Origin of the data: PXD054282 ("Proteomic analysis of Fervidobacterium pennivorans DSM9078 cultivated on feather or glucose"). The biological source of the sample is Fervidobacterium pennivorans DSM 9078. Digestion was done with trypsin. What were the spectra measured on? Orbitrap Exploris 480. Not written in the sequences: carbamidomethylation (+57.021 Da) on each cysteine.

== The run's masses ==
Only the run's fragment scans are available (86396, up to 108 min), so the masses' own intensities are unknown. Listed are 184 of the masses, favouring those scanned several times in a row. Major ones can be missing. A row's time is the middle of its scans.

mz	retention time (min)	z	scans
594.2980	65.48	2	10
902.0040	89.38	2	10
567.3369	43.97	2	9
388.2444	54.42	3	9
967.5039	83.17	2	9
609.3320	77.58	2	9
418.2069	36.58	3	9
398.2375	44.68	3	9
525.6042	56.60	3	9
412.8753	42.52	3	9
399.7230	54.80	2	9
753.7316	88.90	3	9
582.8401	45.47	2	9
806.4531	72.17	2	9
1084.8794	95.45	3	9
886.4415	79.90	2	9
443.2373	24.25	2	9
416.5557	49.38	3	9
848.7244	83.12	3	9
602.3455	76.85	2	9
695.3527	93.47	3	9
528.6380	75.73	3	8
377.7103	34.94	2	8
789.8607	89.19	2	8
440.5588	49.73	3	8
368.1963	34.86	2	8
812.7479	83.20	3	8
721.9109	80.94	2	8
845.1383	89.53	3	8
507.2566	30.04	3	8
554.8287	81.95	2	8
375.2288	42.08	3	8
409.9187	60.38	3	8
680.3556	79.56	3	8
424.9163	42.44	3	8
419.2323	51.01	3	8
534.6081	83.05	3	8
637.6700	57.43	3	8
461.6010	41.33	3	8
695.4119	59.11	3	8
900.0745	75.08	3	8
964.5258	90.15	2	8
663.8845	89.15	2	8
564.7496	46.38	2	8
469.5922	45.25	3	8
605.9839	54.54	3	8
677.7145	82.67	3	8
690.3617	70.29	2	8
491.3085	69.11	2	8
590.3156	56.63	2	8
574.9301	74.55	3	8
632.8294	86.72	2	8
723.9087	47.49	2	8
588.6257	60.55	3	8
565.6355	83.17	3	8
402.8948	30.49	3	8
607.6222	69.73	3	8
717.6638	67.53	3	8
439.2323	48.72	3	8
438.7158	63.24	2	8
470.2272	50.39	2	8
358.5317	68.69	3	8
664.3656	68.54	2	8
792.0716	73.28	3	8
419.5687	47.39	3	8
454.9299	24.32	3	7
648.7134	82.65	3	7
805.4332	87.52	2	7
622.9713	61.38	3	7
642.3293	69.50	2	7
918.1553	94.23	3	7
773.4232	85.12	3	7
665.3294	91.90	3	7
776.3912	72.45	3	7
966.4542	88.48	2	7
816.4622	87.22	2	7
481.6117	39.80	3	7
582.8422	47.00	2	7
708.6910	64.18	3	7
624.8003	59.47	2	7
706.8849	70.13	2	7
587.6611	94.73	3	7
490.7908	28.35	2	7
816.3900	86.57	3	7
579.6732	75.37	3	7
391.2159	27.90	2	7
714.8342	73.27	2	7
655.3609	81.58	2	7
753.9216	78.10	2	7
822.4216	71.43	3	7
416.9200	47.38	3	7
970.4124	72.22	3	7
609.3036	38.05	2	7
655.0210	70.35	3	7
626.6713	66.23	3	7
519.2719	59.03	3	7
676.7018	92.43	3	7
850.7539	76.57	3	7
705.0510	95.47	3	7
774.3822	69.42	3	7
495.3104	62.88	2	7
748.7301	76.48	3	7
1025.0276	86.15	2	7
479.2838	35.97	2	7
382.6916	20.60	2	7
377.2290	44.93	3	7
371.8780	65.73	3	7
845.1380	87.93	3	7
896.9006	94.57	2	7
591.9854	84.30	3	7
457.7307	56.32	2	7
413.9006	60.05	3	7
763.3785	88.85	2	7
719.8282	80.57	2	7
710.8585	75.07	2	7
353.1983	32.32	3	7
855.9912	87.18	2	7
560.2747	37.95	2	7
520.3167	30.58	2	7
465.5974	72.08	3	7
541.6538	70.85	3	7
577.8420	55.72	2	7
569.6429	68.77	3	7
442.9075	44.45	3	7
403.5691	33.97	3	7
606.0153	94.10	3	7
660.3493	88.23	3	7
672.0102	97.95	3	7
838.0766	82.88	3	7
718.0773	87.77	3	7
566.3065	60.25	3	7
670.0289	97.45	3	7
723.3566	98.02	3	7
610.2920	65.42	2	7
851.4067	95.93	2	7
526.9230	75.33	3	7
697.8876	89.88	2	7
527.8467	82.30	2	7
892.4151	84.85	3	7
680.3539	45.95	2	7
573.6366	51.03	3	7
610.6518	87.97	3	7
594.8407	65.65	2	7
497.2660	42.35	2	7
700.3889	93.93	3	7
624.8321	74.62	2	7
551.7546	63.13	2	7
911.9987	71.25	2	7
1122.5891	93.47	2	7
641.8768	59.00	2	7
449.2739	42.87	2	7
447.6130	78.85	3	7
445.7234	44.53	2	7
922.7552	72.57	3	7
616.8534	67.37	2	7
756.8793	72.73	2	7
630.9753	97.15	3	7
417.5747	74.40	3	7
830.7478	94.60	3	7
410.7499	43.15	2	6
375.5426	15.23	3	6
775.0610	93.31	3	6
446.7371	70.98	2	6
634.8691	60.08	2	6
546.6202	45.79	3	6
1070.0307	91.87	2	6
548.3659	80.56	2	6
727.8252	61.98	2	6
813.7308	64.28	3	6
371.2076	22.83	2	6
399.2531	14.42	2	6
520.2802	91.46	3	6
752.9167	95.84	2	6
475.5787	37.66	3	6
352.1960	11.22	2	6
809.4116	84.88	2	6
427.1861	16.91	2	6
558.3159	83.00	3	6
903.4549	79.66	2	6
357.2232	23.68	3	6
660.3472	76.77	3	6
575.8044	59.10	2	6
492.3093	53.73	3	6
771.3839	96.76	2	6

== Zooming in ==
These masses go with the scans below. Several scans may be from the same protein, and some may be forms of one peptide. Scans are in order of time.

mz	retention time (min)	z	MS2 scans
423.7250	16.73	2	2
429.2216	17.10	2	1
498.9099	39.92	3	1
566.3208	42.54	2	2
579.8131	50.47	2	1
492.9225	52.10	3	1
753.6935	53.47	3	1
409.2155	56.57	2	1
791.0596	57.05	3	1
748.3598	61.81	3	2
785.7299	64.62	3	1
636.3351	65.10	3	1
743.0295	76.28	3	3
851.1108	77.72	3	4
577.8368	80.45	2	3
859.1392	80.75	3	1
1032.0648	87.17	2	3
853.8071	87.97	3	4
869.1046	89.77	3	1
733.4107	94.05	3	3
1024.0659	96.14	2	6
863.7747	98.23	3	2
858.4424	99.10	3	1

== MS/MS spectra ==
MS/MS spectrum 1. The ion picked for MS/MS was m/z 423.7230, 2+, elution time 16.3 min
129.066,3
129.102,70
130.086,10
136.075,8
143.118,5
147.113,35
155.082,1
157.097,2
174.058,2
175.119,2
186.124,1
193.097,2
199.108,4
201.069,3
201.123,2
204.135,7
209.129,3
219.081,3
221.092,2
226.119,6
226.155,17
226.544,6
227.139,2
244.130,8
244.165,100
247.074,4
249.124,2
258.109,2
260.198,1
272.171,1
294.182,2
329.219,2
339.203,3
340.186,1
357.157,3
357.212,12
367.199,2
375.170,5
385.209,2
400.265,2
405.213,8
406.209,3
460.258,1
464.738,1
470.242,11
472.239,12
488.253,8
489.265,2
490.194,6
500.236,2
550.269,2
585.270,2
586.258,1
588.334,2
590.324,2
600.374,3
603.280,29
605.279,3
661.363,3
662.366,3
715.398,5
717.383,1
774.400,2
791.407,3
Sequence: MDKLDPK [secure, 99%]
Source protein: Cobalamin binding protein (Ferpe_1994, H9UEU9)
Identified fragments:
129.10: y1-H2O+
130.09: y1-NH3+
147.11: y1+
219.08: a2+
226.16: y2-H2O+
227.14: y2-NH3+
244.13: internal-DK
244.17: y2+
247.07: b2+
357.16: b3-H2O+
357.21: internal-DKL
375.17: b3+
460.26: a4+
470.24: b4-H2O+
472.24: internal-DKLD
488.25: b4+
585.27: b5-H2O+
586.26: b5-NH3+
600.37: y5+
603.28: b5+
715.40: y6+

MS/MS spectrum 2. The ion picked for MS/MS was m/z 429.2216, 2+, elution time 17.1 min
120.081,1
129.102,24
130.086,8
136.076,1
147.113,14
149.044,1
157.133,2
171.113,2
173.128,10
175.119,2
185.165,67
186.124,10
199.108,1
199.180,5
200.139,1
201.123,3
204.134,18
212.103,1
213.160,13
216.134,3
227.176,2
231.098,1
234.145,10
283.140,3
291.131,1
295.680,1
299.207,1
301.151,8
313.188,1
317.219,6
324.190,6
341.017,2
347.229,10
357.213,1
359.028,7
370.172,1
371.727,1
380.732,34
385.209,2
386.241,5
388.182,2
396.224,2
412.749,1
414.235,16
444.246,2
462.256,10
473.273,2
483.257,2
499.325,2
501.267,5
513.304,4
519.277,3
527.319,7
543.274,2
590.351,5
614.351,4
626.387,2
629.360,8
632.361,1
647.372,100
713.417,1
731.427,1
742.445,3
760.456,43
Sequence: unknown

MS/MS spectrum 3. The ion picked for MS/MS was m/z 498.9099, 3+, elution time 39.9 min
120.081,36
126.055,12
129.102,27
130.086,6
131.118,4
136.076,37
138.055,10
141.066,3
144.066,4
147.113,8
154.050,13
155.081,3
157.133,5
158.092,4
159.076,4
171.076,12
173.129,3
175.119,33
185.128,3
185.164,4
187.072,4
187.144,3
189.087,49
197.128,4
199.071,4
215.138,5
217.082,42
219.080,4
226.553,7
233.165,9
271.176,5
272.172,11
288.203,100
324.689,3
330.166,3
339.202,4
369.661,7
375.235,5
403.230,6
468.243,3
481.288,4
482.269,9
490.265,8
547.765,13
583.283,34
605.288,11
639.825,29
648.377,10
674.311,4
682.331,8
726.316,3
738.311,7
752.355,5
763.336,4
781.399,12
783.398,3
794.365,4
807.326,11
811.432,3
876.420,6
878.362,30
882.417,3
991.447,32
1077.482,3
Sequence: SEIASGRFEDDIR [secure, 99%]
Source protein: Cobalamin binding protein (Ferpe_1994, H9UEU9)
Identified fragments:
120.08: imm F
141.07: internal-AS-H2O
157.13: internal-IA-CO
158.09: y1-NH3+
159.08: internal-AS
175.12: y1+
185.13: internal-IA
189.09: a2+
199.07: b2-H2O+
217.08: b2+
271.18: y2-NH3+
288.20: y2+
330.17: b3+
403.23: y3+
547.77: y9++
583.28: y10++
639.83: y11++
794.37: y6+

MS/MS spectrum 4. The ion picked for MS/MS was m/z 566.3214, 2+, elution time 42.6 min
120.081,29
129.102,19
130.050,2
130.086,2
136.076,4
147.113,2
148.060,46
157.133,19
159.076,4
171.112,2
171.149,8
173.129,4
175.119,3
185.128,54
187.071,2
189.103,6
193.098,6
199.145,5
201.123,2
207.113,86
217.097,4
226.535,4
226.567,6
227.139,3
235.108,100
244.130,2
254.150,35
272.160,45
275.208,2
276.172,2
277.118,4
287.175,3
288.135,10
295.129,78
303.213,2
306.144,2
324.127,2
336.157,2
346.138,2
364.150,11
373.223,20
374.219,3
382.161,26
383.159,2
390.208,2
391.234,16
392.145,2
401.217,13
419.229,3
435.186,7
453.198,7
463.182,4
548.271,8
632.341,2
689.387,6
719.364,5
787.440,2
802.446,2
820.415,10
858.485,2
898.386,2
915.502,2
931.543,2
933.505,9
Sequence: VVITSEIASGR [favoured, 65%]
Source protein: Cobalamin binding protein (Ferpe_1994, H9UEU9), if the peptide is right
Identified fragments:
171.15: a2+
175.12: y1+
199.15: b2+
390.21: y4+
632.34: y6+
719.36: y7+
820.42: y8+
915.50: y9-H2O+
933.51: y9+

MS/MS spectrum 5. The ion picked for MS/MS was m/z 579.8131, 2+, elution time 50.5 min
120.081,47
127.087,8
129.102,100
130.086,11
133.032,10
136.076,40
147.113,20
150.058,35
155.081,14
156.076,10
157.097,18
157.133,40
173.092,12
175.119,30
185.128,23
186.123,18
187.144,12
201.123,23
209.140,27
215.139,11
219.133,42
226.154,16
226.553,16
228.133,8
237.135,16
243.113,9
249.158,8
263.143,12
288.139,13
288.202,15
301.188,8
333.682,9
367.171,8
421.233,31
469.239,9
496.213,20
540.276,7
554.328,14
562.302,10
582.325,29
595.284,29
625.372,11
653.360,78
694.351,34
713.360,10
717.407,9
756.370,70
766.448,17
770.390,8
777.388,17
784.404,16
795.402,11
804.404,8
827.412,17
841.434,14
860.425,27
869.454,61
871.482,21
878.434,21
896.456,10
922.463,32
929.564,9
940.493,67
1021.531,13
Sequence: VGMPKENIALS [secure, 98%]
Source protein: Cobalamin binding protein (Ferpe_1994, H9UEU9)
Identified fragments:
129.10: a2+
157.10: b2+
201.12: y2-H2O+
219.13: y2+
288.14: b3+
469.24: internal-PKEN
582.33: internal-PKENI
653.36: internal-PKENIA
756.37: b7+
869.45: b8+
871.48: y8+
940.49: b9+

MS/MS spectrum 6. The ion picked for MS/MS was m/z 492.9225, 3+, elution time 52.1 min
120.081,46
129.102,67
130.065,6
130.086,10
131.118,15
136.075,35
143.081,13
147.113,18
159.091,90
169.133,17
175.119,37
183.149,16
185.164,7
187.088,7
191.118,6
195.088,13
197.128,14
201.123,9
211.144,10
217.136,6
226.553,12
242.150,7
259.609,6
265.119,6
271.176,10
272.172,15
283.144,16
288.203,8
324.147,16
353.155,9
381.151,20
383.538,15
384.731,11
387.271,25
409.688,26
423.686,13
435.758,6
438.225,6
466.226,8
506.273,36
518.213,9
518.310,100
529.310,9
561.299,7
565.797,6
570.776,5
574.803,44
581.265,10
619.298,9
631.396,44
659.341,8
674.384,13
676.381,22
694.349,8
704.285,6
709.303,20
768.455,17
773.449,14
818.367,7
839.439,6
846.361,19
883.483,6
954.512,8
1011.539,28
Sequence: AAWHGADHIMVIR [secure, 99%]
Source protein: Cobalamin binding protein (Ferpe_1994, H9UEU9)
Identified fragments:
143.08: b2+
159.09: imm W
175.12: y1+
195.09: internal-HG
271.18: y2-NH3+
288.20: y2+
324.15: internal-WH
381.15: internal-HGAD
383.54: y10+++
384.73: y6++
387.27: y3+
423.69: b8++
506.27: y9++
518.31: y4+
565.80: y10-H2O++
574.80: y10++
631.40: y5+
694.35: y12-H2O++
709.30: b7+
768.46: y6+
818.37: a8+
846.36: b8+
883.48: y7+
954.51: y8+
1011.54: y9+

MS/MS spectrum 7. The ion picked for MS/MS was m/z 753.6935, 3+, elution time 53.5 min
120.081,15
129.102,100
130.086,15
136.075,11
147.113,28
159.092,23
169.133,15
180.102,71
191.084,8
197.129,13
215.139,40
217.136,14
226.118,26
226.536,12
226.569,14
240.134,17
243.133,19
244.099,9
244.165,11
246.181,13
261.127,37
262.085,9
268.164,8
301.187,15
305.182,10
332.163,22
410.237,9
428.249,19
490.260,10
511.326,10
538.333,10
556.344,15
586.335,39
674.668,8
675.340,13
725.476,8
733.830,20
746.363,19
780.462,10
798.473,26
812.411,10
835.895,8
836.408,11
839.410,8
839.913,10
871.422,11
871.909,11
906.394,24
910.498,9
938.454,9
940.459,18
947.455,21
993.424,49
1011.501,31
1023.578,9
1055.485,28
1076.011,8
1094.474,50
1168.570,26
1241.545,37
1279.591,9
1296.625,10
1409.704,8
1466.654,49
Sequence: IM[+15.9949]AWANM[+15.9949]LQIDGAHNANASAK [secure, 99%]
Source protein: Cobalamin binding protein (Ferpe_1994, H9UEU9)
Identified fragments:
129.10: y1-H2O+
130.09: y1-NH3+
147.11: y1+
159.09: imm W
180.10: y4-NH3++
197.13: b2-CH4SO+
261.13: b2+
268.16: b3-CH4SO+
305.18: y3+
332.16: b3+
490.26: y5+
675.34: y7+
835.90: y16++
871.42: y17++
940.46: y10+
1055.49: y11+
1168.57: y12+
1279.59: y13-NH3+
1296.63: y13+
1409.70: y14+

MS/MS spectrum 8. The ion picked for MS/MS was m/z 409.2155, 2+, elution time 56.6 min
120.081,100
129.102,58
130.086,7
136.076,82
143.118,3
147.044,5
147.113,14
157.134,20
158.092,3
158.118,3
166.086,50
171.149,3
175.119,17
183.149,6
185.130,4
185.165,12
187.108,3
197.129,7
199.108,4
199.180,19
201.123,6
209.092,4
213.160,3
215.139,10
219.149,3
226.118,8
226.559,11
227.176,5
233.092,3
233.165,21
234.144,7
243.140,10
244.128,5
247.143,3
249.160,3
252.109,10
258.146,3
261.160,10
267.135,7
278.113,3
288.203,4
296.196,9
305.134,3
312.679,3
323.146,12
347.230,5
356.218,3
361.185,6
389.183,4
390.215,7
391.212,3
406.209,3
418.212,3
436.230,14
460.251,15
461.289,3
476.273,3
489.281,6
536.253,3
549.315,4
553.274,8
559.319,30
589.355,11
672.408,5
Sequence: no reliable match

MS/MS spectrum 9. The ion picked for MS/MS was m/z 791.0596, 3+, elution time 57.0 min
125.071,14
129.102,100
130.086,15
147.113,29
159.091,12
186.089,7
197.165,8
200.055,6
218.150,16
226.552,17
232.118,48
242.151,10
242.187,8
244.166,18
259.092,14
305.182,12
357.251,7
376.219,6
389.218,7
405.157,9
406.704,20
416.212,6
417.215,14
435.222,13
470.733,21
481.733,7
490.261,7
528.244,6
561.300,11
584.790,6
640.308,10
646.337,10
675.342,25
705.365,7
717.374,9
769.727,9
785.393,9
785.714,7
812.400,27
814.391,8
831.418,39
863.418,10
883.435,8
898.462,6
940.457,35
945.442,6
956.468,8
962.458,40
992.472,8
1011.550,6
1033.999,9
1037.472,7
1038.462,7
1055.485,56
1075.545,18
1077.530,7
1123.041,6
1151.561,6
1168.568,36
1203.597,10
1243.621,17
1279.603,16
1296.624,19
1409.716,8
Compared with scan 7, this peptide measures about 112.10 Da heavier. Shared peaks include that scan's y3+, y5+, y7+, y10+, y11+, y12+, y13+ and y14+.
Sequence: KIM[+15.9949]AWANMLQIDGAHNANASAK [secure, 99%]
Source protein: Cobalamin binding protein (Ferpe_1994, H9UEU9)
Identified fragments:
129.10: y1-H2O+
130.09: y1-NH3+
147.11: y1+
159.09: imm W
186.09: internal-AN
218.15: y2+
242.15: internal-LQ
242.19: b2+
305.18: y3+
376.22: y4+
389.22: b3+
405.16: internal-M[+15.9949]AW
406.70: y8++
416.21: b7++
470.73: y10++
481.73: b8++
490.26: y5+
528.24: y11++
561.30: y6+
584.79: y12++
640.31: y13-NH3++
646.34: b5+
675.34: y7+
705.37: y14++
717.37: b6+
769.73: prec-CH4SO+++
812.40: y8+
814.39: b7-NH3+
831.42: b7+
863.42: y17++
883.44: y9+
898.46: b8-CH4SO+
940.46: y10+
945.44: b8-NH3+
956.47: y18++
962.46: b8+
1011.55: b9-CH4SO+
1034.00: b19++
1037.47: y11-H2O+
1038.46: y11-NH3+
1055.49: y11+
1075.55: b9+
1168.57: y12+
1203.60: b10+
1279.60: y13-NH3+
1296.62: y13+
1409.72: y14+

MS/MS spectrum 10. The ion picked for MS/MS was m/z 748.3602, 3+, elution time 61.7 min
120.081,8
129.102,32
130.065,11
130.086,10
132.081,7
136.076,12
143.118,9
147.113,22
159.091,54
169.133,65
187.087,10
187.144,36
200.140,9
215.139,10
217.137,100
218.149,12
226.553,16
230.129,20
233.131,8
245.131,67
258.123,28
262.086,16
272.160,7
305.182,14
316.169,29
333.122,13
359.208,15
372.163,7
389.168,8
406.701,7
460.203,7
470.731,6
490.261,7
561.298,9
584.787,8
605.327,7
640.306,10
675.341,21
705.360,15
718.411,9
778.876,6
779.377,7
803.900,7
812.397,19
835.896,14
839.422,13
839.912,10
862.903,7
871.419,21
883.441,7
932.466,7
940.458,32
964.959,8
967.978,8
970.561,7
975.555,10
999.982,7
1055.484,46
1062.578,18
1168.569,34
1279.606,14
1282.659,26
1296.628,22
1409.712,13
Against scan 7, the neutral mass is about 16.00 Da lighter. Recurring here: that scan's y7+, y10+, y11+, y12+, y13+, y14+, y16++ and y17++. Shifted by that mass: scan 7's b2+ to 245.13, b3+ to 316.17.
Sequence: IMAWANM[+15.9949]LQIDGAHNANASAK [secure, 99%]
Source protein: Cobalamin binding protein (Ferpe_1994, H9UEU9)
Identified fragments:
129.10: y1-H2O+
130.09: y1-NH3+
147.11: y1+
159.09: imm W
200.14: y2-H2O+
217.14: a2+
218.15: y2+
230.13: internal-AW-CO
245.13: b2+
258.12: internal-AW
262.09: internal-NM[+15.9949]
305.18: y3+
316.17: b3+
333.12: internal-ANM[+15.9949]
372.16: internal-WAN
406.70: y8++
460.20: internal-MAWA
470.73: y10++
490.26: y5+
561.30: y6+
584.79: y12++
640.31: y13-NH3++
675.34: y7+
705.36: y14++
778.88: y15++
779.38: y15++ 13C
803.90: y16-CH4SO++
812.40: y8+
835.90: y16++
839.42: y17-CH4SO++
862.90: y17-NH3++
871.42: y17++
883.44: y9+
940.46: y10+
967.98: y19-CH4SO++
999.98: y19++
1055.48: y11+
1168.57: y12+
1279.61: y13-NH3+
1296.63: y13+
1409.71: y14+

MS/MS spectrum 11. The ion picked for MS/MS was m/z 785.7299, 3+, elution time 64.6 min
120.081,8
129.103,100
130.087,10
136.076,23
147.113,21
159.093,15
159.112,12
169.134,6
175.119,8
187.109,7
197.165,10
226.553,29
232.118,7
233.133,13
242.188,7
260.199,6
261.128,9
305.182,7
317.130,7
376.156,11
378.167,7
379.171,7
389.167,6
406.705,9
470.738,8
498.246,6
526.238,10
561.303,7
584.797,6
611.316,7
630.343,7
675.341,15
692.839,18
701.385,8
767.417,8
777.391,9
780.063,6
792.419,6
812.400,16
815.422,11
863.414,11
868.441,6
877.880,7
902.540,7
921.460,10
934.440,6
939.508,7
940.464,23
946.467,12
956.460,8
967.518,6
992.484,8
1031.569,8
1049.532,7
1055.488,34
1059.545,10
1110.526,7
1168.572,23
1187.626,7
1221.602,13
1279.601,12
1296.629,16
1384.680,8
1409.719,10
Relative to scan 9, the neutral mass is about 15.99 Da lighter. The peaks in common include scan 9's y10++, y11+, y12+, y12++, y13+, y14+, y17++ and y18++. Shifted by that mass: that scan's b5+ to 630.34, b6+ to 701.39, b7+ to 815.42, b8+ to 946.47, b9+ to 1059.55.
Sequence: KIMAWANMLQIDGAHNANASAK [secure, 99%]
Source protein: Cobalamin binding protein (Ferpe_1994, H9UEU9)
Identified fragments:
129.10: y1-H2O+
130.09: y1-NH3+
147.11: y1+
159.09: imm W
242.19: b2+
305.18: y3+
317.13: internal-ANM
389.17: internal-MAW
406.71: y8++
470.74: y10++
561.30: y6+
584.80: y12++
630.34: b5+
675.34: y7+
701.39: b6+
780.06: prec-NH3+++
812.40: y8+
815.42: b7+
863.41: y17++
940.46: y10+
946.47: b8+
956.46: y18++
1055.49: y11+
1059.55: b9+
1168.57: y12+
1187.63: b10+
1279.60: y13-NH3+
1296.63: y13+
1409.72: y14+

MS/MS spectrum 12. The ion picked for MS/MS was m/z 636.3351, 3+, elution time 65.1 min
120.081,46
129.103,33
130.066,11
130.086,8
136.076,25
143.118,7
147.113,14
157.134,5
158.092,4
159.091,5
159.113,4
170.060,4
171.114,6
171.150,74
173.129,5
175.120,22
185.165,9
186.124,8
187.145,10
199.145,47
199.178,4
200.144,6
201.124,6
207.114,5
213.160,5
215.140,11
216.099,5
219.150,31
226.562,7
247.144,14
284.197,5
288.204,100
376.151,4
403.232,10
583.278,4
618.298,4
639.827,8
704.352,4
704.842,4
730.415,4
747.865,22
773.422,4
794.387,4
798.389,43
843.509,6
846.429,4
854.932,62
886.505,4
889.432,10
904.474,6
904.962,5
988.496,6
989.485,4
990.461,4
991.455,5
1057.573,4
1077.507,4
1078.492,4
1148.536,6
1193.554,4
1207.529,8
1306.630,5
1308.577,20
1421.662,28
Compared with scan 3, the neutral mass is about 412.28 Da heavier. Shared peaks include scan 3's y1+, y2+, y3+ and y11++.
Sequence: VVITSEIASGRFEDDIR [secure, 99%]
Source protein: Cobalamin binding protein (Ferpe_1994, H9UEU9)
Identified fragments:
120.08: imm F
158.09: y1-NH3+
171.15: a2+
175.12: y1+
185.17: internal-VI-CO
187.15: internal-IT-CO
199.15: b2+
213.16: internal-VI
215.14: internal-IT
216.10: internal-ASG
288.20: y2+
403.23: y3+
639.83: y11++
704.35: y12++
747.87: y13++
798.39: y14++
854.93: y15++
989.49: y8-H2O+
990.46: y8-NH3+
1077.51: y9-NH3+
1148.54: y10-NH3+

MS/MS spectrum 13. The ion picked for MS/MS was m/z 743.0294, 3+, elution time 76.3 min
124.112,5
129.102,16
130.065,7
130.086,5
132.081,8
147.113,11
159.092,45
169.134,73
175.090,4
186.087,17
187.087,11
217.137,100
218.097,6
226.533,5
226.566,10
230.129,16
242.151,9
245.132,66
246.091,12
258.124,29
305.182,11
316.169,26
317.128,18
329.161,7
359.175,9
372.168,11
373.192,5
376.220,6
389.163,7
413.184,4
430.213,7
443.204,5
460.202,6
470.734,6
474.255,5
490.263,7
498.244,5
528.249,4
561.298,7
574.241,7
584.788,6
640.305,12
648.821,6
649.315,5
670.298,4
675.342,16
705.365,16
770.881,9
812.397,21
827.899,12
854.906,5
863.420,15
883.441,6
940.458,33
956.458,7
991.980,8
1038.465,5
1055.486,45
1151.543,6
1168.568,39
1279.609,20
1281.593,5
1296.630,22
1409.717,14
Against scan 10, this peptide measures about 15.99 Da lighter. Recurring here: scan 10's y10+, y10++, y11+, y12+, y12++, y13+, y14+ and y14++. Moved by the same mass, divided by the ion's charge: scan 10's y15++ to 770.88, y16++ to 827.90, y17++ to 863.42, y19++ to 991.98.
Sequence: IMAWANMLQIDGAHNANASAK [secure, 99%]
Source protein: Cobalamin binding protein (Ferpe_1994, H9UEU9)
Identified fragments:
129.10: y1-H2O+
130.09: y1-NH3+
147.11: y1+
159.09: imm W
186.09: internal-AN
217.14: a2+
218.10: internal-NM-CO
230.13: internal-AW-CO
242.15: internal-LQ
245.13: b2+
246.09: internal-NM
258.12: internal-AW
305.18: y3+
316.17: b3+
317.13: internal-ANM
329.16: internal-AWA
359.18: internal-NML
372.17: internal-WAN
373.19: internal-MLQ
376.22: y4+
389.16: internal-MAW
430.21: internal-ANML
443.20: internal-AWAN
460.20: internal-MAWA
470.73: y10++
490.26: y5+
528.25: y11++
561.30: y6+
584.79: y12++
640.31: y13-NH3++
648.82: y13++
670.30: b6-NH3+
675.34: y7+
705.37: y14++
770.88: y15++
812.40: y8+
827.90: y16++
854.91: y17-NH3++
863.42: y17++
883.44: y9+
940.46: y10+
956.46: y18++
991.98: y19++
1038.47: y11-NH3+
1055.49: y11+
1151.54: y12-NH3+
1168.57: y12+
1279.61: y13-NH3+
1296.63: y13+
1409.72: y14+

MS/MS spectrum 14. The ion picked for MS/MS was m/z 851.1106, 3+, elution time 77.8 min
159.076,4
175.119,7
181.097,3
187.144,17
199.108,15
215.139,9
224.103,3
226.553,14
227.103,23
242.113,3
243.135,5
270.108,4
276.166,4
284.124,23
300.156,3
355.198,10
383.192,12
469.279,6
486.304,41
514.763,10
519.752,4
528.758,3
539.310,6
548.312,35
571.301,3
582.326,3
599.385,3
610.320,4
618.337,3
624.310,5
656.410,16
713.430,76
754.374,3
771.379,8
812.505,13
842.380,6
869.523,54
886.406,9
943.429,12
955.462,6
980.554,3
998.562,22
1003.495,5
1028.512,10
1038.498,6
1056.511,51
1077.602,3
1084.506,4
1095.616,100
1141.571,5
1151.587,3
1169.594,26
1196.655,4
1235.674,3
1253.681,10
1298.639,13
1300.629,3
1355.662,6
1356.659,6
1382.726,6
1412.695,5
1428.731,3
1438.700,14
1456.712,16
Sequence: TLGQSHFDGLIEGTPEGVGGIPITR [secure, 99%]
Source protein: Cobalamin binding protein (Ferpe_1994, H9UEU9)
Identified fragments:
159.08: internal-GT
175.12: y1+
181.10: internal-TP-H2O
187.14: a2+
199.11: internal-TP
215.14: b2+
227.10: internal-PE
243.14: internal-IE
276.17: y2+
284.12: internal-PEG
300.16: internal-IEG
383.19: b4-NH3+
469.28: y4-NH3+
486.30: y4+
519.75: b10-H2O++
528.76: b10++
539.31: y11-H2O++
548.31: y11++
599.39: y5+
618.34: y13-H2O++
624.31: b6+
656.41: y6+
713.43: y7+
771.38: b7+
812.51: y8+
869.52: y9+
886.41: b8+
943.43: b9+
980.55: y10-H2O+
998.56: y10+
1028.51: a10+
1038.50: b10-H2O+
1056.51: b10+
1077.60: y11-H2O+
1095.62: y11+
1151.59: b11-H2O+
1169.59: b11+
1196.66: y12+
1235.67: y13-H2O+
1253.68: y13+
1298.64: b12+
1355.66: b13+
1356.66: b13+ 13C
1382.73: y14+
1438.70: b14-H2O+
1456.71: b14+

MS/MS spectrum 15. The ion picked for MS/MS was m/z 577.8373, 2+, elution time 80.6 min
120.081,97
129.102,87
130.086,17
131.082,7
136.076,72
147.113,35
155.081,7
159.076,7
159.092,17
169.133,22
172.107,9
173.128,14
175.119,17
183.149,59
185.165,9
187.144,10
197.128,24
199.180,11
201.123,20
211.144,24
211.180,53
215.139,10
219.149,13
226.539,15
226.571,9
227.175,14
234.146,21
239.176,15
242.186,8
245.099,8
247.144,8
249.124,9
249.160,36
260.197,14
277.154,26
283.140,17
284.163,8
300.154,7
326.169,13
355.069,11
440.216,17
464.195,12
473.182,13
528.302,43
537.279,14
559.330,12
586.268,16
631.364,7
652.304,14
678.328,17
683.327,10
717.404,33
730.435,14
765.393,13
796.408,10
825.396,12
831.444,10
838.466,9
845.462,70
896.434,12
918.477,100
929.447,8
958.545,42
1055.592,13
Sequence: VPIDVEEILK [secure, 99%]
Source protein: Cobalamin binding protein (Ferpe_1994, H9UEU9)
Identified fragments:
129.10: y1-H2O+
130.09: y1-NH3+
147.11: y1+
169.13: a2+
197.13: b2+
242.19: y2-H2O+
260.20: y2+
326.17: internal-PID
528.30: y9++
631.36: y5+
683.33: internal-PIDVEE
730.44: y6+
845.46: y7+
958.55: y8+
1055.59: y9+

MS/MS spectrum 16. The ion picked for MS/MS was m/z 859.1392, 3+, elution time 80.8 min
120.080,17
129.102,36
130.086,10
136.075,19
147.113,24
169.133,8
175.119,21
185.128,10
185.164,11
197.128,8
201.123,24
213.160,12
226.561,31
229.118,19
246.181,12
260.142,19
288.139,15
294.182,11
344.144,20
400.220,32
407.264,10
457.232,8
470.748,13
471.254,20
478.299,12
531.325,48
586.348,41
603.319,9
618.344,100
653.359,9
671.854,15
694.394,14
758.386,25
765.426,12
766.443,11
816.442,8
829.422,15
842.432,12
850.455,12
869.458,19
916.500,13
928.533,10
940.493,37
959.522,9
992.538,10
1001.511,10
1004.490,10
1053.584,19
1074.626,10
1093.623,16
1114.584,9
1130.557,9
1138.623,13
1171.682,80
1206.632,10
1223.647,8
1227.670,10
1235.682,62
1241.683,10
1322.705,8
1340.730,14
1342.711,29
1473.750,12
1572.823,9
Compared with scan 5, the neutral mass is about 1416.78 Da heavier. Shared peaks include scan 5's b3+, b8+ and b9+.
Sequence: VGMPKENIALSTVPPVIAPLPEM[+15.9949]R [probable, 90%]
Source protein: Cobalamin binding protein (Ferpe_1994, H9UEU9)
Identified fragments:
129.10: a2+
175.12: y1+
260.14: a3+
288.14: b3+
294.18: internal-VPP
407.26: internal-PPVI
470.75: b9++
478.30: internal-PPVIA
586.35: y11-CH4SO++
618.34: y11++
653.36: internal-PKENIA
758.39: y6+
765.43: y7-CH4SO+
829.42: y7+
869.46: b8+
940.49: b9+
1053.58: b10+
1074.63: y10-CH4SO+
1138.62: y10+
1171.68: y11-CH4SO+
1223.65: b12-H2O+
1235.68: y11+
1322.71: b13-H2O+
1340.73: b13+

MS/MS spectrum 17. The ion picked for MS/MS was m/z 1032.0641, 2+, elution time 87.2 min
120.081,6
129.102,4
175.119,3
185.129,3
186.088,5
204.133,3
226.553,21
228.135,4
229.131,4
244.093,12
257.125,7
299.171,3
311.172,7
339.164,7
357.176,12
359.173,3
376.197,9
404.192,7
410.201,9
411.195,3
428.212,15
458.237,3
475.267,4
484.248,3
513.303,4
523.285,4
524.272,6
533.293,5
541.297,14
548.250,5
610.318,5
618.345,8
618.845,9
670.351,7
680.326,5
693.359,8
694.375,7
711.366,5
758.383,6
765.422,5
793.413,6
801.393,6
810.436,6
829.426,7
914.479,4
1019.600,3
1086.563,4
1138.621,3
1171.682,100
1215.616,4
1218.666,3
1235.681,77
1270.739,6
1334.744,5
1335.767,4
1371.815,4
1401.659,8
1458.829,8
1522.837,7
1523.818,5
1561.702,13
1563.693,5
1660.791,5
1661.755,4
Compared with scan 16, this peptide measures about 512.28 Da lighter. Shared peaks include scan 16's y1+, y6+, y7+, y10+, y11+ and y11++. Shifted by that mass: that scan's b8+ to 357.18 (b3+ here), b9+ to 428.21 (b4+ here), b10+ to 541.30 (b5+ here).
Sequence: ENIALSTVPPVIAPLPEM[+15.9949]R [secure, 99%]
Source protein: Cobalamin binding protein (Ferpe_1994, H9UEU9)
Identified fragments:
175.12: y1+
185.13: internal-IA
228.14: internal-NI
244.09: b2+
299.17: internal-NIA
339.16: b3-H2O+
357.18: b3+
410.20: b4-H2O+
428.21: b4+
484.25: y4-CH4SO+
513.30: a5+
523.29: b5-H2O+
524.27: b5-NH3+
541.30: b5+
548.25: y4+
610.32: b6-H2O+
618.35: y11++
618.85: y11++ 13C
711.37: b7-H2O+
758.38: y6+
765.42: y7-CH4SO+
810.44: b8-H2O+
829.43: y7+
1138.62: y10+
1171.68: y11-CH4SO+
1218.67: y11-NH3+
1235.68: y11+
1334.74: y12+
1458.83: y14-CH4SO+
1522.84: y14+

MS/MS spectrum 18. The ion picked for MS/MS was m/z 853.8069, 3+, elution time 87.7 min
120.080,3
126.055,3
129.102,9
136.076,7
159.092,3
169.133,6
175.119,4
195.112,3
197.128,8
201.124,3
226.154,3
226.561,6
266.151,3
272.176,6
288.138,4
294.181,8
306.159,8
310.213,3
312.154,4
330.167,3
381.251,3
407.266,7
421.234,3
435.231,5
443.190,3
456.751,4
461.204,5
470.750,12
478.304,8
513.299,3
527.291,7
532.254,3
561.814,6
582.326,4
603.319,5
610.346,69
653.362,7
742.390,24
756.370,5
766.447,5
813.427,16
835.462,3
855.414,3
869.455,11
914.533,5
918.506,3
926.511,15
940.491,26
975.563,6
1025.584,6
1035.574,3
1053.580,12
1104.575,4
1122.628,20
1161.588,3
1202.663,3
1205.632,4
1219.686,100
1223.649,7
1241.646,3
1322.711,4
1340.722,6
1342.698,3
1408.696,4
Relative to scan 16, the neutral mass is about 16.00 Da lighter. The peaks in common include scan 16's b3+, b8+, b9+, b9++, b10+, b13+ and y1+. Shifted by that mass, divided by the ion's charge: that scan's y6+ to 742.39, y7+ to 813.43, y10+ to 1122.63, y11+ to 1219.69, y11++ to 610.35.
Sequence: VGMPKENIALSTVPPVIAPLPEMR [secure, 99%]
Source protein: Cobalamin binding protein (Ferpe_1994, H9UEU9)
Identified fragments:
129.10: a2+
169.13: internal-VP-CO
175.12: y1+
195.11: internal-PP
197.13: internal-VP
201.12: internal-LS
226.15: internal-PK
288.14: b3+
294.18: internal-VPP
306.16: y2+
310.21: internal-PVI
381.25: internal-PVIA
407.27: internal-PPVI
435.23: b8++
470.75: b9++
478.30: internal-PPVIA
513.30: y9++
527.29: b10++
532.25: y4+
561.81: y10++
582.33: internal-PKENI
610.35: y11++
653.36: internal-PKENIA
742.39: y6+
756.37: b7+
813.43: y7+
869.46: b8+
926.51: y8+
940.49: b9+
1025.58: y9+
1035.57: b10-H2O+
1053.58: b10+
1122.63: y10+
1202.66: y11-NH3+
1219.69: y11+
1223.65: b12-H2O+
1241.65: b12+
1322.71: b13-H2O+
1340.72: b13+

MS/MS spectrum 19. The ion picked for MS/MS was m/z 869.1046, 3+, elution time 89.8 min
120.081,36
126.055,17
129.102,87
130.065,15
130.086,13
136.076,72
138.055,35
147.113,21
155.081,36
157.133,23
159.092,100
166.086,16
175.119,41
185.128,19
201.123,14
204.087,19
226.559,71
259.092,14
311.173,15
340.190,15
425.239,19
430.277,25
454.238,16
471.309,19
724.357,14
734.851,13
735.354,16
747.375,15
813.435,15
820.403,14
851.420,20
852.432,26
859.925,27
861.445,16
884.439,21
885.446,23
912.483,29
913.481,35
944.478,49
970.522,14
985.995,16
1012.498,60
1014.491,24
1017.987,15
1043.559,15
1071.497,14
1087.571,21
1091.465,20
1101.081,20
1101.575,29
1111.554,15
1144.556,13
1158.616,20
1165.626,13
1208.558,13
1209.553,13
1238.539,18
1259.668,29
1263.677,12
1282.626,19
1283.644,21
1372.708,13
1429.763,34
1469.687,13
Sequence: LAWTVM[+15.9949]PELLVQHGINCM[+15.9949]FSVK [probable, 90%]
Source protein: Cobalamin binding protein (Ferpe_1994, H9UEU9)
Identified fragments:
120.08: imm F
129.10: y1-H2O+
130.09: y1-NH3+
147.11: y1+
157.13: a2+
159.09: imm W
185.13: b2+
340.19: internal-PEL
912.48: y16-CH4SO++
944.48: y16++
986.00: y17-CH4SO++
1017.99: y17++
1071.50: y9+
1144.56: y10-CH4SO+
1208.56: y10+
1209.55: y10+ 13C

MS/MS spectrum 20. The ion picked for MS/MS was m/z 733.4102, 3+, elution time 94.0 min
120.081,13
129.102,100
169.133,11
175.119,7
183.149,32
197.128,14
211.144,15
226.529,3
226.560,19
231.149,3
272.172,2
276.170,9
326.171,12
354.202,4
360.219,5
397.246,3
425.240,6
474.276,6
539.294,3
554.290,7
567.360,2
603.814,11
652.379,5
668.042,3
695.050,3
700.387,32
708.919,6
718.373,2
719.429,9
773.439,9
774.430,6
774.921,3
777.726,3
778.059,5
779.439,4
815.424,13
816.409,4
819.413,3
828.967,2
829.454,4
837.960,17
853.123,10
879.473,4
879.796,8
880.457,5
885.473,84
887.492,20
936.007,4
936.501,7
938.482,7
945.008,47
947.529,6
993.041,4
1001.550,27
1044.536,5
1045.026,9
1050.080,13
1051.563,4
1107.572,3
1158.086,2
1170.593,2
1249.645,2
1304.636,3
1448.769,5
Sequence: VPIDVEEILKDLDKYRPR [secure, 99%]
Source protein: Cobalamin binding protein (Ferpe_1994, H9UEU9)
Identified fragments:
169.13: a2+
175.12: y1+
197.13: b2+
272.17: y2+
326.17: internal-PID
360.22: y5++
397.25: a4+
425.24: b4+
474.28: y7++
652.38: y10++
700.39: y17+++
708.92: y11++
719.43: y5+
773.44: y12++
829.45: y13-NH3++
837.96: y13++
887.49: y14++
936.01: y15-H2O++
936.50: y15-NH3++
945.01: y15++
993.04: y16-NH3++
1001.55: y16++
1050.08: y17++

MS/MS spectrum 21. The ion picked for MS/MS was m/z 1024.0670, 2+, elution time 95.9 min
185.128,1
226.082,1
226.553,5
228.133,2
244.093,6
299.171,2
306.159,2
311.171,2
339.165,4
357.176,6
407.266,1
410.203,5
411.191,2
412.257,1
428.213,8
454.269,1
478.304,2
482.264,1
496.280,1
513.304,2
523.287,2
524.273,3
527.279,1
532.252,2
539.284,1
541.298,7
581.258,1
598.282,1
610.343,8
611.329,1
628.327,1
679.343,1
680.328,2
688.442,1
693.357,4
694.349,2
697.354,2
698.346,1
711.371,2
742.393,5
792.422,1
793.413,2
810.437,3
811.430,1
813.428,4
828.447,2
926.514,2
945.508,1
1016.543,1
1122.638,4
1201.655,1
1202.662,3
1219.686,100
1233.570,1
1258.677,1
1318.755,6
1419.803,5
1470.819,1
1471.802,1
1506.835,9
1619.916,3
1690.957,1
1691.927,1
Against scan 17, the neutral mass is about 15.99 Da lighter. The peaks in common include that scan's b2+, b3+, b4+ and b5+. Shifted by that mass: scan 17's y4+ to 532.25, y6+ to 742.39, y7+ to 813.43, y10+ to 1122.64, y11+ to 1219.69.
Sequence: ENIALSTVPPVIAPLPEMR [secure, 99%]
Source protein: Cobalamin binding protein (Ferpe_1994, H9UEU9)
Identified fragments:
185.13: internal-IA
226.08: b2-H2O+
228.13: internal-NI
244.09: b2+
299.17: internal-NIA
306.16: y2+
339.17: b3-H2O+
357.18: b3+
407.27: internal-PPVI
410.20: b4-H2O+
411.19: b4-NH3+
412.26: internal-NIAL
428.21: b4+
478.30: internal-PPVIA
513.30: a5+
523.29: b5-H2O+
524.27: b5-NH3+
532.25: y4+
541.30: b5+
610.34: y11++
628.33: b6+
711.37: b7-H2O+
742.39: y6+
810.44: b8-H2O+
813.43: y7+
828.45: b8+
926.51: y8+
1122.64: y10+
1202.66: y11-NH3+
1219.69: y11+
1318.76: y12+
1419.80: y13+
1506.84: y14+
1619.92: y15+
1690.96: y16+

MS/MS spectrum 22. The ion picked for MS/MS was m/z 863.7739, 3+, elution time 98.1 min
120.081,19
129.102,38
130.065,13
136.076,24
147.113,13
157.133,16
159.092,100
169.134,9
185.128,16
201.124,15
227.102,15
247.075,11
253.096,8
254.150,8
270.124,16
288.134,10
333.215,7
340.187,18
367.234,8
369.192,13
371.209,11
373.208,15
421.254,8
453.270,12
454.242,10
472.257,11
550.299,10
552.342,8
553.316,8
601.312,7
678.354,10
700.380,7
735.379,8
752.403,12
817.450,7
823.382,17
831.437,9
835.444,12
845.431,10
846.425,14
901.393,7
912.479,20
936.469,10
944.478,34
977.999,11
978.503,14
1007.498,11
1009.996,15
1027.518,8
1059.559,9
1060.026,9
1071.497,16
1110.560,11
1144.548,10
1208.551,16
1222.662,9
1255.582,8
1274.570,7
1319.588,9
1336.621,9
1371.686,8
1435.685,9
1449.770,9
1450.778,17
Compared with scan 19, this peptide measures about 15.99 Da lighter. Shared peaks include scan 19's b2+, y1+, y9+, y10+ and y16++. Moved by the same mass, divided by the ion's charge: that scan's y17++ to 1010.00.
Sequence: LAWTVMPELLVQHGINCM[+15.9949]FSVK [secure, 99%]
Source protein: Cobalamin binding protein (Ferpe_1994, H9UEU9)
Identified fragments:
120.08: imm F
129.10: y1-H2O+
147.11: y1+
157.13: a2+
159.09: imm W
185.13: b2+
333.22: y3+
340.19: internal-PEL
371.21: b3+
453.27: internal-PELL
454.24: b4-H2O+
472.26: b4+
552.34: internal-PELLV
553.32: b5-H2O+
831.44: y14++
901.39: y7+
912.48: y16-CH4SO++
944.48: y16++
978.00: y17-CH4SO++
978.50: y17-CH4SO++ 13C
1007.50: y9-CH4SO+
1010.00: y17++
1071.50: y9+
1208.55: y10+
1319.59: y11-NH3+
1336.62: y11+
1371.69: y12-CH4SO+
1435.69: y12+

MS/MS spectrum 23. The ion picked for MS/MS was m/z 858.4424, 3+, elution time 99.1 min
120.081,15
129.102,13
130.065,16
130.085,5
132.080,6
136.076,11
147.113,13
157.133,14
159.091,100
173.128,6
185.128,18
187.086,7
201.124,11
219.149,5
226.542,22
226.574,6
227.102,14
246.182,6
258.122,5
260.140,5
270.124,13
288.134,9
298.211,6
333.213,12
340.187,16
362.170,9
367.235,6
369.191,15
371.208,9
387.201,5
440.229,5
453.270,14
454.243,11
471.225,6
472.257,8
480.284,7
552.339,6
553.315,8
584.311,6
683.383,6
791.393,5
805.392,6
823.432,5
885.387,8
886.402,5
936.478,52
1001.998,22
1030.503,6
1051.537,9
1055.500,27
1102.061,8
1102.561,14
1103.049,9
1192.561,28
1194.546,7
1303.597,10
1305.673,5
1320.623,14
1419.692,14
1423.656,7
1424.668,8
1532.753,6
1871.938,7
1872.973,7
Compared with scan 22, this peptide measures about 15.99 Da lighter. The peaks in common include scan 22's b2+, b3+, b4+, y1+ and y3+. Moved by the same mass: scan 22's y7+ to 885.39, y9+ to 1055.50, y10+ to 1192.56, y11+ to 1320.62, y12+ to 1419.69.
Sequence: LAWTVMPELLVQHGINCMFSVK [secure, 99%]
Source protein: Cobalamin binding protein (Ferpe_1994, H9UEU9)
Identified fragments:
120.08: imm F
129.10: y1-H2O+
130.09: y1-NH3+
147.11: y1+
157.13: a2+
159.09: imm W
173.13: internal-TV-CO
185.13: b2+
201.12: internal-TV
227.10: internal-PE
246.18: y2+
258.12: internal-AW
260.14: internal-WT-CO
270.12: internal-WT-H2O
288.13: internal-WT
333.21: y3+
340.19: internal-PEL
369.19: internal-WTV-H2O
371.21: b3+
387.20: internal-WTV
453.27: internal-PELL
454.24: b4-H2O+
471.23: internal-MPEL
472.26: b4+
480.28: y4+
552.34: internal-PELLV
553.32: b5-H2O+
823.43: y14++
885.39: y7+
936.48: y16++
1002.00: y17++
1051.54: y18++
1055.50: y9+
1102.06: y19++
1102.56: y19++ 13C
1192.56: y10+
1303.60: y11-NH3+
1320.62: y11+
1419.69: y12+
1532.75: y13+
1871.94: y16+

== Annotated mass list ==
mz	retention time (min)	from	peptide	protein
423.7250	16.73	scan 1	MDKLDPK	Cobalamin binding protein (H9UEU9)
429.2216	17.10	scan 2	unknown	-
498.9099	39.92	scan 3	SEIASGRFEDDIR	Cobalamin binding protein (H9UEU9)
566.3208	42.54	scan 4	VVITSEIASGR (uncertain)	Cobalamin binding protein (H9UEU9), if the peptide is right
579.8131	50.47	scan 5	VGMPKENIALS	Cobalamin binding protein (H9UEU9)
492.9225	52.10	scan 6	AAWHGADHIMVIR	Cobalamin binding protein (H9UEU9)
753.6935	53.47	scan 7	IM[+15.9949]AWANM[+15.9949]LQIDGAHNANASAK	Cobalamin binding protein (H9UEU9)
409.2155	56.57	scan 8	unknown	-
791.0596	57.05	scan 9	KIM[+15.9949]AWANMLQIDGAHNANASAK	Cobalamin binding protein (H9UEU9)
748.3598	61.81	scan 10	IMAWANM[+15.9949]LQIDGAHNANASAK	Cobalamin binding protein (H9UEU9)
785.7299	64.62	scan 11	KIMAWANMLQIDGAHNANASAK	Cobalamin binding protein (H9UEU9)
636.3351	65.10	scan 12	VVITSEIASGRFEDDIR	Cobalamin binding protein (H9UEU9)
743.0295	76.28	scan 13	IMAWANMLQIDGAHNANASAK	Cobalamin binding protein (H9UEU9)
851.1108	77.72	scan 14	TLGQSHFDGLIEGTPEGVGGIPITR	Cobalamin binding protein (H9UEU9)
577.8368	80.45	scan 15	VPIDVEEILK	Cobalamin binding protein (H9UEU9)
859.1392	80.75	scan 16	VGMPKENIALSTVPPVIAPLPEM[+15.9949]R	Cobalamin binding protein (H9UEU9)
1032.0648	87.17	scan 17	ENIALSTVPPVIAPLPEM[+15.9949]R	Cobalamin binding protein (H9UEU9)
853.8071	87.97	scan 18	VGMPKENIALSTVPPVIAPLPEMR	Cobalamin binding protein (H9UEU9)
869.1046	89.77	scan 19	LAWTVM[+15.9949]PELLVQHGINCM[+15.9949]FSVK	Cobalamin binding protein (H9UEU9)
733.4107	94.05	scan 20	VPIDVEEILKDLDKYRPR	Cobalamin binding protein (H9UEU9)
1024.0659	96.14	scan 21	ENIALSTVPPVIAPLPEMR	Cobalamin binding protein (H9UEU9)
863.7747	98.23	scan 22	LAWTVMPELLVQHGINCM[+15.9949]FSVK	Cobalamin binding protein (H9UEU9)
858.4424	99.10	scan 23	LAWTVMPELLVQHGINCMFSVK	Cobalamin binding protein (H9UEU9)

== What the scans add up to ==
- Scans 1, 3, 5, 6, 7, 9, 10, 11, 12, 13, 14, 15, 16, 17, 18, 19, 20, 21, 22 and 23: 13 peptides of Cobalamin binding protein (Ferpe_1994, H9UEU9). These scans cover residues 1-25, 74-90, 95-132 and 206-273 of its 732 residues. Scan 4 may belong here too.